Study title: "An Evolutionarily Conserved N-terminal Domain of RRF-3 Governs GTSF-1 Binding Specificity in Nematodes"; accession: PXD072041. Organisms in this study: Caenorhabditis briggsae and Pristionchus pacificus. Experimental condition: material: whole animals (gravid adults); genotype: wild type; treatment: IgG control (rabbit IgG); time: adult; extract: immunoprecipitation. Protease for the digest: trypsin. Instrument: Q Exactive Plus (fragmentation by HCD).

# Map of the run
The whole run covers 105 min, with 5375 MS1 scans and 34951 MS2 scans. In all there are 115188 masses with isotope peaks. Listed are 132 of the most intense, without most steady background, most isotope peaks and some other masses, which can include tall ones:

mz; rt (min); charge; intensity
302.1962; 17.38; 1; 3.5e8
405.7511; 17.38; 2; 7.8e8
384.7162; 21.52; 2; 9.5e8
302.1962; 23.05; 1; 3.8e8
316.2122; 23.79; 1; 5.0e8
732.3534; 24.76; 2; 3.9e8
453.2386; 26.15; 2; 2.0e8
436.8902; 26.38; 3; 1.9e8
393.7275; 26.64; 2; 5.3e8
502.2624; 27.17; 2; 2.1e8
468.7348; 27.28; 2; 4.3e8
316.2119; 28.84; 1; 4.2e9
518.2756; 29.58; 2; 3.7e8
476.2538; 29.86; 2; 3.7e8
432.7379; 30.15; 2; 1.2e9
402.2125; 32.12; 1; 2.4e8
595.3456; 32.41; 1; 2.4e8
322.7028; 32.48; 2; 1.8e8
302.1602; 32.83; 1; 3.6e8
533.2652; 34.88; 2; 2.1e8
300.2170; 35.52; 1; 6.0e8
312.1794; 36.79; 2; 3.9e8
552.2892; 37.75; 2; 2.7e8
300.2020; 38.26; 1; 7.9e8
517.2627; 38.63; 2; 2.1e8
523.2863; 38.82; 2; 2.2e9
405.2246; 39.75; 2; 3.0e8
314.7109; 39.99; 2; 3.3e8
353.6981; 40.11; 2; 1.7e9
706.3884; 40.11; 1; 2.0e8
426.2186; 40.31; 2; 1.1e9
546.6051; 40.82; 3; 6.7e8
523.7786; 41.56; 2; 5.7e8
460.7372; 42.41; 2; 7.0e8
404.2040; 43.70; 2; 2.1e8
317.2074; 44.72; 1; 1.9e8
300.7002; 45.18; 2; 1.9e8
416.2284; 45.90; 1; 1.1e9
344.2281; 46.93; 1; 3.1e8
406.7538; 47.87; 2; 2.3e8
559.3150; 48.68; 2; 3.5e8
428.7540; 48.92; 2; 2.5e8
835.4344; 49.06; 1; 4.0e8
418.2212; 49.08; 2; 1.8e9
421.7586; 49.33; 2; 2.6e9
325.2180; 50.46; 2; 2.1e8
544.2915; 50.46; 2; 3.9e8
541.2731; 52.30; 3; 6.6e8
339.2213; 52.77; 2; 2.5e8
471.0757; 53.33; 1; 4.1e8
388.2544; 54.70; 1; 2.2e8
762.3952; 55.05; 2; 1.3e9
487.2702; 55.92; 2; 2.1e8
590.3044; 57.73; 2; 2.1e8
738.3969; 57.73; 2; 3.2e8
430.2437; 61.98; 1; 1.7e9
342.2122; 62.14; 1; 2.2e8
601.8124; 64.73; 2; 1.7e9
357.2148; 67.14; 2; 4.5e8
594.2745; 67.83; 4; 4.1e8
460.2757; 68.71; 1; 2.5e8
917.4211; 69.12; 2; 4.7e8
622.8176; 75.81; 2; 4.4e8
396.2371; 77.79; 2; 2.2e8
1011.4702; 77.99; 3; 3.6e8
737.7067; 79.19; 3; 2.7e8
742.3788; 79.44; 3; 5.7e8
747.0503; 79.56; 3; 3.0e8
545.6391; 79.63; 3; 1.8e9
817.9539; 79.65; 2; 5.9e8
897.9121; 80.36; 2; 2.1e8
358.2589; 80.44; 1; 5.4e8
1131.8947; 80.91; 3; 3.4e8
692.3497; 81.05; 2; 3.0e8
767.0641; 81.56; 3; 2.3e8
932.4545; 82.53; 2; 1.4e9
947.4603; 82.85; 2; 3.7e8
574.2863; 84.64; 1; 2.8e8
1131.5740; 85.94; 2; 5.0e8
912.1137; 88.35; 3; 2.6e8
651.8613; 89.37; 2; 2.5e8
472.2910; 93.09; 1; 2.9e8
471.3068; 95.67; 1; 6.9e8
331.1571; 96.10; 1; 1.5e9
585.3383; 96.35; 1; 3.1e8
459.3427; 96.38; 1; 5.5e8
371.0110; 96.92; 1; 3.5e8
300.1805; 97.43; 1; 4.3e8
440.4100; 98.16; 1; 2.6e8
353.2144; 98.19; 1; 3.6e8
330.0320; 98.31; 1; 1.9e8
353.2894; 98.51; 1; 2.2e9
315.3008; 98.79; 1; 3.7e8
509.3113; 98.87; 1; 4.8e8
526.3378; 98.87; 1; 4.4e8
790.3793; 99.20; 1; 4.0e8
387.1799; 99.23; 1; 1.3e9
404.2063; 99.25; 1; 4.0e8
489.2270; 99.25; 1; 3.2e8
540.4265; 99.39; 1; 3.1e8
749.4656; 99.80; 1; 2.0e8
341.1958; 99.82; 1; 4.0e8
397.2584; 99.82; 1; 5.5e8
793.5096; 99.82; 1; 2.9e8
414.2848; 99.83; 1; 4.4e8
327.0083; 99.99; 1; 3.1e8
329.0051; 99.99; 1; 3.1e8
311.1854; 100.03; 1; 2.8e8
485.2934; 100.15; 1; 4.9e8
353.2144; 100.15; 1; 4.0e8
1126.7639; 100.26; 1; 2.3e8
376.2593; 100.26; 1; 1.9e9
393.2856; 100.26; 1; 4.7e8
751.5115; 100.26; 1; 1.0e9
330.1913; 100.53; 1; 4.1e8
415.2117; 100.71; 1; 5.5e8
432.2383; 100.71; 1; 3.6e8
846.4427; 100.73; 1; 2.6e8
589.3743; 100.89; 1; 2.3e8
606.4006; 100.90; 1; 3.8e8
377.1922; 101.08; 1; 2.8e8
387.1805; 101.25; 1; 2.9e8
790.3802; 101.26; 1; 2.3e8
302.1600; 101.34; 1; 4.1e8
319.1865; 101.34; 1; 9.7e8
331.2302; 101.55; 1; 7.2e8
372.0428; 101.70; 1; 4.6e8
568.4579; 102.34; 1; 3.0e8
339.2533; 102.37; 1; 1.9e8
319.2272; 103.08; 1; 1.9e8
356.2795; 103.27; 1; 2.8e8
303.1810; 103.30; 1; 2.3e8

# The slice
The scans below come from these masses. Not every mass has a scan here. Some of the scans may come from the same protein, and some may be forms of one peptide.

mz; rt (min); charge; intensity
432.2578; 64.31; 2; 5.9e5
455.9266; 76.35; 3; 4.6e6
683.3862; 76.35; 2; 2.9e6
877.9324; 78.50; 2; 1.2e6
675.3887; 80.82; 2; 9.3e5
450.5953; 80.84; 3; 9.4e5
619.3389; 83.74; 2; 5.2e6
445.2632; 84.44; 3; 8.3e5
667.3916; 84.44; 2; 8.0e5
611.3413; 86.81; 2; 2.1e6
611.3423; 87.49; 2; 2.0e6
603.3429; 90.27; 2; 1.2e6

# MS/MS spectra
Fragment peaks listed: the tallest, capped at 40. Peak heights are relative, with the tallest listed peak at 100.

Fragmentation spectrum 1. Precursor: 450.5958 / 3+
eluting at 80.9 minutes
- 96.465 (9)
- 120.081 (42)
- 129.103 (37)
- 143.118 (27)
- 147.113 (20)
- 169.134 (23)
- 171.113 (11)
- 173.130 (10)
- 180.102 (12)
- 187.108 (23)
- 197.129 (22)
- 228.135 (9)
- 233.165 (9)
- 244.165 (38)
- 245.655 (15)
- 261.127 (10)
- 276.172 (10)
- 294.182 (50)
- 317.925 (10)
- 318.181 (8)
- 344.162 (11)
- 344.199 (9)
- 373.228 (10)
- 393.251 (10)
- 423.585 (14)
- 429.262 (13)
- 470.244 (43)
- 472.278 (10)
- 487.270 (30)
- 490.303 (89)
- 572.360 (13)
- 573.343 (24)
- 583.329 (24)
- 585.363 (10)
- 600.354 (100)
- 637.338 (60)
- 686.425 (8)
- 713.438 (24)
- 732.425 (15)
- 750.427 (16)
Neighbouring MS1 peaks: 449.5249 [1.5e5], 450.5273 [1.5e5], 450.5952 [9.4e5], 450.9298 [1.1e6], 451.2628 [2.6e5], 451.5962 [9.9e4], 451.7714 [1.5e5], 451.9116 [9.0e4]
Fragment ions:
b5+: 600.354
y4+: 490.303
y5+: 637.338
y2+: 294.182
b4-NH3+: 470.244
imm. F: 120.081
y1-H2O+: 129.103
b4+: 487.270
b6+: 713.438
b5-NH3+: 583.329
y5-CH4SO+: 573.343
y3++: 197.129
y1+: 147.113
y6+: 750.427
y4++: 245.655
prec-CH4SO+++: 429.262
a5+: 572.360
internal M[Oxidation]PV: 344.162
b3+: 373.228
internal LM[Oxidation]: 261.127
y2-H2O+: 276.172
y3+: 393.251
internal IN: 228.135
internal PVF: 344.199
y6-CH4SO+: 686.425
Assignment: KMINILM[Oxidation]PVFK (prob. 0.99)
From: Uncharacterized protein (WBGene00111438, A0A454XUG5, Pristionchus pacificus)

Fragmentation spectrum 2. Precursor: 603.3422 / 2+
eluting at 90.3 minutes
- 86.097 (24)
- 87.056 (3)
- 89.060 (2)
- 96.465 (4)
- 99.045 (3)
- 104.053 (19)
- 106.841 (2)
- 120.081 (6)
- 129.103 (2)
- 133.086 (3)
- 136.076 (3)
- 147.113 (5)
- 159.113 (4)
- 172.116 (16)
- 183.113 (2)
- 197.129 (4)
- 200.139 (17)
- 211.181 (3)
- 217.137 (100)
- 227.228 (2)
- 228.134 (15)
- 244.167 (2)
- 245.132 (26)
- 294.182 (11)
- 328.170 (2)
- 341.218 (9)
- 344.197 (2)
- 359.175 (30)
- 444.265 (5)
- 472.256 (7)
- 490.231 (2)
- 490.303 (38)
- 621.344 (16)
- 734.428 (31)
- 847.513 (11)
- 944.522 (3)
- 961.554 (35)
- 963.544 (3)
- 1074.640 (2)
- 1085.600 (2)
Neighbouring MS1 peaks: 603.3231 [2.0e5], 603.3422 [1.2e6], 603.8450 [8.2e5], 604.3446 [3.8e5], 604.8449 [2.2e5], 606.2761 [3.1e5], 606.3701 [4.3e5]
Against scan 1, the neutral mass is about 144.10 Da lighter. Shared peaks include that scan's y1+, y2+ and y4+.
Fragment ions:
a2+: 217.137
y4+: 490.303
y8+: 961.554
y6+: 734.428
b3+: 359.175
b2+: 245.132
imm. L/I: 86.097
imm. M: 104.053
internal IN-CO: 200.139
y5+: 621.344
internal IN: 228.134
y7+: 847.513
y2+: 294.182
internal INI: 341.218
b4+: 472.256
imm. F: 120.081
y1+: 147.113
a4+: 444.265
internal PV: 197.129
y8-NH3+: 944.522
imm. N: 87.056
internal MPV: 328.170
y1-H2O+: 129.103
internal PVF: 344.197
y9+: 1074.640
Assignment: MINILMPVFK (prob. 0.99)
From: Uncharacterized protein (WBGene00111438, A0A454XUG5, Pristionchus pacificus)

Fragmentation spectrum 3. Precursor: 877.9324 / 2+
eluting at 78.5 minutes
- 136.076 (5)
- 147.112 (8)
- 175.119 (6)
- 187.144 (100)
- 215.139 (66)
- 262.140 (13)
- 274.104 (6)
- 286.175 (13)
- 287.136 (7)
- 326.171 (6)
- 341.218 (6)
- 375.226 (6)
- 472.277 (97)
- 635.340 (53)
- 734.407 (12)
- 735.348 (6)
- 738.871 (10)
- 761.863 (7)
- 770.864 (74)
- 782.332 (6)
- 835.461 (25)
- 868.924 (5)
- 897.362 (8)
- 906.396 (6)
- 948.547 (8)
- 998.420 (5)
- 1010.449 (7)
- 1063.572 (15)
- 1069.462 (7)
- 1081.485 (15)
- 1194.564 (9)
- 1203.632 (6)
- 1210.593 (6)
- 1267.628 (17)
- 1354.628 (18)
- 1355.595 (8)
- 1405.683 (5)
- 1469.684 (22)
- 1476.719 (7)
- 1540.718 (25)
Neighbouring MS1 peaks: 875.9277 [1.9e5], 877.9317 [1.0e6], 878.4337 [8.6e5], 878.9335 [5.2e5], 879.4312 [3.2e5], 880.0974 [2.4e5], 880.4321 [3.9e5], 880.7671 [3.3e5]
Fragment ions:
a2+: 187.144
y4+: 472.277
y14++: 770.864
b2+: 215.139
y5+: 635.340
y14+: 1540.718
y7+: 835.461
y13+: 1469.684
y11+: 1267.628
y9+: 1063.572
y2+: 262.140
b3+: 286.175
y6+: 734.407
y8+: 948.547
y1+: 147.112
y14-H2O++: 761.863
y14-CH4SO+: 1476.719
y11-CH4SO+: 1203.632
y10+: 1210.593
internal AN[Deamidated]S: 274.104
y13++: 735.348
y3+: 375.226
internal PLD: 326.171
prec-H2O++: 868.924
y13-CH4SO+: 1405.683
imm. Y: 136.076
Assignment: TIAN[Deamidated]SGM[Oxidation]DLTVYPLDK (prob. 0.98)
From: Uncharacterized protein (WBGene00111438, A0A454XUG5, Pristionchus pacificus)

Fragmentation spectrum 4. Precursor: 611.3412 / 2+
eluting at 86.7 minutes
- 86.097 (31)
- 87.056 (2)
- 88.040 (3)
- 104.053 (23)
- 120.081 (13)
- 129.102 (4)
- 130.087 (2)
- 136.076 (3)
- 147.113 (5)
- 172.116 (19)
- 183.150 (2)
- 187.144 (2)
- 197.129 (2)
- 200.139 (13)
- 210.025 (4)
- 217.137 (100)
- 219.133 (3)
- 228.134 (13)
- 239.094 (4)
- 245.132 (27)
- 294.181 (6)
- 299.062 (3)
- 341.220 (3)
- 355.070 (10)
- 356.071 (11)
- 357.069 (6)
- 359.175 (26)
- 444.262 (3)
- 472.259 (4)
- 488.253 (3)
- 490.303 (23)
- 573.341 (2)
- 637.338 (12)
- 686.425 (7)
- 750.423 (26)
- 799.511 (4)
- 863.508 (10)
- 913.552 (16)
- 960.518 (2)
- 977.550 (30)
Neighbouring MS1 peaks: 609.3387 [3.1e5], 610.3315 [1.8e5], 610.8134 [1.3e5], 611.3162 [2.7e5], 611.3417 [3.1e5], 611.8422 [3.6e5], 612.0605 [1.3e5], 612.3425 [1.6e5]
Against scan 2, the neutral mass is about 16.00 Da heavier. The peaks in common include that scan's b2+, b3+, b4+, y1+, y2+ and y4+. Moved by the same mass: scan 2's y5+ to 637.338, y6+ to 750.423, y7+ to 863.508, y8+ to 977.550.
Fragment ions:
a2+: 217.137
imm. L/I: 86.097
y8+: 977.550
b2+: 245.132
b3+: 359.175
y6+: 750.423
y4+: 490.303
imm. M: 104.053
y8-CH4SO+: 913.552
imm. F: 120.081
internal IN-CO: 200.139
internal IN: 228.134
y5+: 637.338
y7+: 863.508
y6-CH4SO+: 686.425
y2+: 294.181
y1+: 147.113
y7-CH4SO+: 799.511
y1-H2O+: 129.102
b4+: 472.259
internal NILM[Oxidation]: 488.253
internal INI: 341.220
a4+: 444.262
y8-NH3+: 960.518
y1-NH3+: 130.087
imm. N: 87.056
y5-CH4SO+: 573.341
internal PV: 197.129
Assignment: MINILM[Oxidation]PVFK (prob. 0.99)
From: Uncharacterized protein (WBGene00111438, A0A454XUG5, Pristionchus pacificus)

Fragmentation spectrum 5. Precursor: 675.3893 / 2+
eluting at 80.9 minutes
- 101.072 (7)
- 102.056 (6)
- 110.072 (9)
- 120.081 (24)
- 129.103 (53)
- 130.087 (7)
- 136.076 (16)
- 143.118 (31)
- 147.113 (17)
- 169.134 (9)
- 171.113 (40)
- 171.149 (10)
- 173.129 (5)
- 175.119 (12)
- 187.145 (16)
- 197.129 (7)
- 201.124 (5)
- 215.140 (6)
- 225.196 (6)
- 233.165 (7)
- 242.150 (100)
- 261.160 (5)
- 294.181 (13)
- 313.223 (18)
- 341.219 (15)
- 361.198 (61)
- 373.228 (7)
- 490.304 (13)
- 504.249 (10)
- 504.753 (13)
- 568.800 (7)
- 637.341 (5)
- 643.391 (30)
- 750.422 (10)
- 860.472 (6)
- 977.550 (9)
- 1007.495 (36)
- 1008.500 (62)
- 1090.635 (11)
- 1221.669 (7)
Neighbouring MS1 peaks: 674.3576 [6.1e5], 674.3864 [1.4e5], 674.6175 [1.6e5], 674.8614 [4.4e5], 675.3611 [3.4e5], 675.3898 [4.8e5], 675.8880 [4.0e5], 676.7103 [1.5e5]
The same neutral mass as scan 1, at another charge and at about the same time. Recurring here: that scan's b3+, y1+, y2+, y4+, y5+ and y6+.
Fragment ions:
y1-H2O+: 129.103
prec-CH4SO++: 643.391
imm. F: 120.081
y1+: 147.113
y2+: 294.181
y4+: 490.304
y9+: 1090.635
y6+: 750.422
y8+: 977.550
y10+: 1221.669
y1-NH3+: 130.087
b3+: 373.228
b7+: 860.472
y5+: 637.341
Assignment: KMINILM[Oxidation]PVFK (prob. 0.99)
From: Uncharacterized protein (WBGene00111438, A0A454XUG5, Pristionchus pacificus)

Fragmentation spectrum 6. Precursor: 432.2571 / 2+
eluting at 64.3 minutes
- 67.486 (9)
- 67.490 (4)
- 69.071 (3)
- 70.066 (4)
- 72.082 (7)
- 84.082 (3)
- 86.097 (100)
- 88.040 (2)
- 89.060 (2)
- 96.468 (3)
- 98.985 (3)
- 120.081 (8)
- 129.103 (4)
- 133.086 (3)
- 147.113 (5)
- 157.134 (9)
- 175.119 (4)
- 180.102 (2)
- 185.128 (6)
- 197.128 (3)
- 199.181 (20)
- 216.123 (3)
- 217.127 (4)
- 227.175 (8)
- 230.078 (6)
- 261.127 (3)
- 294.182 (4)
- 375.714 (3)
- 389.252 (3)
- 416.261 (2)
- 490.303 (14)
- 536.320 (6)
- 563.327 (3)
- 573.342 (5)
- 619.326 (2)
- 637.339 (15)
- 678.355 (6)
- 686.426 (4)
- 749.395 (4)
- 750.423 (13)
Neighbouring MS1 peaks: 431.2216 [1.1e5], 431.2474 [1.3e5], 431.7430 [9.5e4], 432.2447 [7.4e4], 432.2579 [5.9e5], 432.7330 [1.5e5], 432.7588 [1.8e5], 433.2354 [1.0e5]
Against scan 4, this peptide measures about 358.17 Da lighter. The peaks in common include that scan's y1+, y2+, y4+, y5+ and y6+.
Fragment ions:
imm. L/I: 86.097
a2+: 199.181
y5+: 637.339
y4+: 490.303
y6+: 750.423
b2+: 227.175
imm. F: 120.081
imm. V: 72.082
y1+: 147.113
y5-CH4SO+: 573.342
y1-H2O+: 129.103
imm. P: 70.066
y2+: 294.182
y6-CH4SO+: 686.426
imm. K-NH3: 84.082
internal LM[Oxidation]: 261.127
y6++: 375.714
internal PV: 197.128
Assignment: ILM[Oxidation]PVFK (prob. 0.99)
From: Uncharacterized protein (WBGene00111438, A0A454XUG5, Pristionchus pacificus)

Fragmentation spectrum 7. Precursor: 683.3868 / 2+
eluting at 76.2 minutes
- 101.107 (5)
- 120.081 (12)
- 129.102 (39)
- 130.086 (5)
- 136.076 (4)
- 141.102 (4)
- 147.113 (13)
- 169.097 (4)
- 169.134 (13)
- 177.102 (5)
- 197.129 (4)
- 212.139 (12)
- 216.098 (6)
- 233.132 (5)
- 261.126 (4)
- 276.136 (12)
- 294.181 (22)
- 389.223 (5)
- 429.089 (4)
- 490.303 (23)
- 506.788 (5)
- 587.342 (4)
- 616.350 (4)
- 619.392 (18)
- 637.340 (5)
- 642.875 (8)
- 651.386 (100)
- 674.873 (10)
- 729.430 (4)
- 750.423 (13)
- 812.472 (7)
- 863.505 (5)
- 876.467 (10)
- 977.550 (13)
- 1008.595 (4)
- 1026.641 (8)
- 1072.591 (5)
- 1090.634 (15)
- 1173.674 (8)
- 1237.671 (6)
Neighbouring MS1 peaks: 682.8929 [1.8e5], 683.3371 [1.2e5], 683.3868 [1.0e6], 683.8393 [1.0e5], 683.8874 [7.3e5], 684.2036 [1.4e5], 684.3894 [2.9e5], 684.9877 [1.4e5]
Compared with scan 1, the neutral mass is about 15.99 Da heavier. Shared peaks include that scan's y1+, y2+, y4+, y5+ and y6+. Moved by the same mass: that scan's b3+ to 389.223, b5+ to 616.350, b6+ to 729.430.
Fragment ions:
prec-CH4SO++: 651.386
y1-H2O+: 129.102
y4+: 490.303
y2+: 294.181
y9+: 1090.634
y8+: 977.550
internal PV-CO: 169.134
y1+: 147.113
y6+: 750.423
b2-CH4SO+: 212.139
imm. F: 120.081
b2+: 276.136
b7+: 876.467
prec-NH3++: 674.873
y9-CH4SO+: 1026.641
y10-CH4SO+: 1173.674
b7-CH4SO+: 812.472
y10+: 1237.671
internal M[Oxidation]I-CO: 233.132
y5+: 637.340
a1+: 101.107
y1-NH3+: 130.086
b3+: 389.223
b9+: 1072.591
y7+: 863.505
b9-CH4SO+: 1008.595
internal PV: 197.129
b5+: 616.350
internal M[Oxidation]I: 261.126
b6+: 729.430
Assignment: KM[Oxidation]INILM[Oxidation]PVFK (prob. 0.99)
From: Uncharacterized protein (WBGene00111438, A0A454XUG5, Pristionchus pacificus)

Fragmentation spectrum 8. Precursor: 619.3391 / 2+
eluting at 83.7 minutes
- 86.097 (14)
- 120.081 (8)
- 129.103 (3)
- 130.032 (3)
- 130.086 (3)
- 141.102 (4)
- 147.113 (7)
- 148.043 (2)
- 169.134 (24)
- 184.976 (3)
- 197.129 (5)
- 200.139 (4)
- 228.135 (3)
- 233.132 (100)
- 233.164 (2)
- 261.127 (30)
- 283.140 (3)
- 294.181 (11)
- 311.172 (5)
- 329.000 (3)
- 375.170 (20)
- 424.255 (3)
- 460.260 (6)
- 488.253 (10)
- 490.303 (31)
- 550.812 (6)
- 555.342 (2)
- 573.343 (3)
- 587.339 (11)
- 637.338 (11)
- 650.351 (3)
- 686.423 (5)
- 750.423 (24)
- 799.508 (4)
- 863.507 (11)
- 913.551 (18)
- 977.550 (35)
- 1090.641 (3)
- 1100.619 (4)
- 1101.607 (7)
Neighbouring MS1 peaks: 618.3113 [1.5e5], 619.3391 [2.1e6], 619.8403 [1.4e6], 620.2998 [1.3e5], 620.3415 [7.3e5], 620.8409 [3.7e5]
Compared with scan 4, the neutral mass is about 16.00 Da heavier. Recurring here: that scan's y1+, y2+, y4+, y5+, y6+, y7+ and y8+. Shifted by that mass: that scan's b2+ to 261.127, b3+ to 375.170, b4+ to 488.253.
Fragment ions:
a2+: 233.132
y8+: 977.550
y4+: 490.303
b2+: 261.127
y6+: 750.423
b3+: 375.170
y8-CH4SO+: 913.551
imm. L/I: 86.097
y7+: 863.507
y5+: 637.338
prec-CH4SO++: 587.339
y2+: 294.181
b4+: 488.253
imm. F: 120.081
y1+: 147.113
a4+: 460.260
y6-CH4SO+: 686.423
b2-CH4SO+: 197.129
b3-CH4SO+: 311.172
y7-CH4SO+: 799.508
internal IN-CO: 200.139
y1-H2O+: 129.103
internal IN: 228.135
y9+: 1090.641
y5-CH4SO+: 573.343
y1-NH3+: 130.086
b4-CH4SO+: 424.255
Assignment: M[Oxidation]INILM[Oxidation]PVFK (prob. 0.99)
From: Uncharacterized protein (WBGene00111438, A0A454XUG5, Pristionchus pacificus)

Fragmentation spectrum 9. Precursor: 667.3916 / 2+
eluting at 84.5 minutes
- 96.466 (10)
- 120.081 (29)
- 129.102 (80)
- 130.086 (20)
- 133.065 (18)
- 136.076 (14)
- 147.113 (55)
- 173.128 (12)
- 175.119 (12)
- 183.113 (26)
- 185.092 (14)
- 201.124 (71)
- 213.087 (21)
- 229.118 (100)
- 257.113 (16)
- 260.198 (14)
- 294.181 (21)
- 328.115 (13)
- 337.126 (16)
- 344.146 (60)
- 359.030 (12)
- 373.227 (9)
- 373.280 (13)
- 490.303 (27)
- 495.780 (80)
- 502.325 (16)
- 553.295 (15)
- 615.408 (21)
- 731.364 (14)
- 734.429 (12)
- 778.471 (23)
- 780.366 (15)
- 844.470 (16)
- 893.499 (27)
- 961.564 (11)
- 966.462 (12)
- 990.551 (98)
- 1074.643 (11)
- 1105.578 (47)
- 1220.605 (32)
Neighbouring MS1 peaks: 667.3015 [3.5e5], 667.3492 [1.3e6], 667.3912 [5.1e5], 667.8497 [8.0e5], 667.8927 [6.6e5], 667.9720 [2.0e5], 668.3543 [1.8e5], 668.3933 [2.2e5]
Against scan 5, the neutral mass is about 16.00 Da lighter. Recurring here: scan 5's b3+, y1+, y2+ and y4+. Moved by the same mass: scan 5's y6+ to 734.429, y8+ to 961.564, y9+ to 1074.643.
Fragment ions:
y1-H2O+: 129.102
y1+: 147.113
imm. F: 120.081
y4+: 490.303
y2+: 294.181
y1-NH3+: 130.086
y6+: 734.429
y8+: 961.564
y9+: 1074.643
b3+: 373.227
Assignment: KMINILMPVFK (prob. 0.99)
From: Uncharacterized protein (WBGene00111438, A0A454XUG5, Pristionchus pacificus)

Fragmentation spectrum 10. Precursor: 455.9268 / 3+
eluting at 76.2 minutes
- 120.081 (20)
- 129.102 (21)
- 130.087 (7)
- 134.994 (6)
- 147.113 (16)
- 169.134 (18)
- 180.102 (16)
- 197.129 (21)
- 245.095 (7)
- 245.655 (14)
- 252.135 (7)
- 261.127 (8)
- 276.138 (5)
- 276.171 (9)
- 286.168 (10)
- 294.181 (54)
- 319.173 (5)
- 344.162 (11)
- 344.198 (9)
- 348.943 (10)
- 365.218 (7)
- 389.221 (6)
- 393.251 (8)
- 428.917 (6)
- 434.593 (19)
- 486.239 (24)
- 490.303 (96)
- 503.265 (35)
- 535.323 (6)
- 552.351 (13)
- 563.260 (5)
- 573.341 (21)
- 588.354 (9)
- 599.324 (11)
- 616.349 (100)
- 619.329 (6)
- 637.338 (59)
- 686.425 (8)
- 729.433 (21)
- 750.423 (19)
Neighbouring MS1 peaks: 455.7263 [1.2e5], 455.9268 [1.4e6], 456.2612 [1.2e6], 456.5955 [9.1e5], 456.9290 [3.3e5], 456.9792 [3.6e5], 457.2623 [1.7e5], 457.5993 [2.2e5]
Same neutral mass as scan 7, at another charge and at about the same time. Recurring here: that scan's b3+, b5+, b6+, y1+, y2+, y4+, y5+ and y6+.
Fragment ions:
b5+: 616.349
y4+: 490.303
y5+: 637.338
y2+: 294.181
b4+: 503.265
b4-NH3+: 486.239
b6+: 729.433
y5-CH4SO+: 573.341
y3++: 197.129
y1-H2O+: 129.102
imm. F: 120.081
y6+: 750.423
prec-CH4SO+++: 434.593
y1+: 147.113
y4++: 245.655
b5-CH4SO+: 552.351
b5-NH3+: 599.324
internal M[Oxidation]PV: 344.162
a5+: 588.354
internal PVF: 344.198
y2-H2O+: 276.171
y6-CH4SO+: 686.425
y3+: 393.251
internal M[Oxidation]I: 261.127
b6++: 365.218
b4++: 252.135
internal M[Oxidation]P: 245.095
y1-NH3+: 130.087
b3+: 389.221
b2+: 276.138
y5++: 319.173
Assignment: KM[Oxidation]INILM[Oxidation]PVFK (prob. 0.99)
From: Uncharacterized protein (WBGene00111438, A0A454XUG5, Pristionchus pacificus)

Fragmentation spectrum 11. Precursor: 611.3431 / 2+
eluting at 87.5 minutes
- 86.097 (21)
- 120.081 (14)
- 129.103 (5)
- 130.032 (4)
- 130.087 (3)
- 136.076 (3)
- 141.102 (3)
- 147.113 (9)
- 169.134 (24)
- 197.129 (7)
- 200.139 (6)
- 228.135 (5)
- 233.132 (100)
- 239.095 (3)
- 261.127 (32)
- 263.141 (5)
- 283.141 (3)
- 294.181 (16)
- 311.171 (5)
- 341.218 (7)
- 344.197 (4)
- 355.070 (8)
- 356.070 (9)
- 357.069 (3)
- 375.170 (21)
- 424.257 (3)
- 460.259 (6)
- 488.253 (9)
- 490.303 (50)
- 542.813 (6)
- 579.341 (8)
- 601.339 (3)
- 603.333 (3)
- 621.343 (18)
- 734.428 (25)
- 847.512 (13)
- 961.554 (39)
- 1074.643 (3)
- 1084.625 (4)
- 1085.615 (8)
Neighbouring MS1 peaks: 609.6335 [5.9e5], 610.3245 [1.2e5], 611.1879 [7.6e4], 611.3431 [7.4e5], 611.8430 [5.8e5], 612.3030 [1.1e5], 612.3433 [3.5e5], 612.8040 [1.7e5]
Same precursor as scan 4. A modification may sit on another residue here, which would move the fragments between the two sites. Shared peaks include that scan's y1+, y2+ and y4+.
Fragment ions:
a2+: 233.132
y4+: 490.303
y8+: 961.554
b2+: 261.127
y6+: 734.428
imm. L/I: 86.097
b3+: 375.170
y5+: 621.343
y2+: 294.181
imm. F: 120.081
y7+: 847.512
b4+: 488.253
y1+: 147.113
prec-CH4SO++: 579.341
internal INI: 341.218
b2-CH4SO+: 197.129
a4+: 460.259
internal IN-CO: 200.139
y1-H2O+: 129.103
internal IN: 228.135
b3-CH4SO+: 311.171
internal PVF: 344.197
y1-NH3+: 130.087
y7++: 424.257
b5+: 601.339
y9+: 1074.643
Assignment: M[Oxidation]INILMPVFK (prob. 0.99)
From: Uncharacterized protein (WBGene00111438, A0A454XUG5, Pristionchus pacificus)

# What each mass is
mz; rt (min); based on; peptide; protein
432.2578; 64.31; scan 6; ILM[Oxidation]PVFK; Uncharacterized protein (A0A454XUG5)
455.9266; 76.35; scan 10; KM[Oxidation]INILM[Oxidation]PVFK; Uncharacterized protein (A0A454XUG5)
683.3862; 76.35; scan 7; KM[Oxidation]INILM[Oxidation]PVFK; Uncharacterized protein (A0A454XUG5)
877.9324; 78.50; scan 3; TIAN[Deamidated]SGM[Oxidation]DLTVYPLDK; Uncharacterized protein (A0A454XUG5)
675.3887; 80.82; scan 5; KMINILM[Oxidation]PVFK; Uncharacterized protein (A0A454XUG5)
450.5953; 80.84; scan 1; KMINILM[Oxidation]PVFK; Uncharacterized protein (A0A454XUG5)
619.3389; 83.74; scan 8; M[Oxidation]INILM[Oxidation]PVFK; Uncharacterized protein (A0A454XUG5)
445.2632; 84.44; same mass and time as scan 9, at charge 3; KMINILMPVFK; Uncharacterized protein (A0A454XUG5)
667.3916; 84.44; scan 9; KMINILMPVFK; Uncharacterized protein (A0A454XUG5)
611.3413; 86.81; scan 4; MINILM[Oxidation]PVFK; Uncharacterized protein (A0A454XUG5)
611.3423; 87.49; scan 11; M[Oxidation]INILMPVFK; Uncharacterized protein (A0A454XUG5)
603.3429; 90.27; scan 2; MINILMPVFK; Uncharacterized protein (A0A454XUG5)

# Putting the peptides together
- Scans 1, 2, 3, 4, 5, 6, 7, 8, 9, 10 and 11: 4 peptides of Uncharacterized protein (WBGene00111438, A0A454XUG5, Pristionchus pacificus). These scans cover residues 558-573 and 602-612 of its 1709 residues.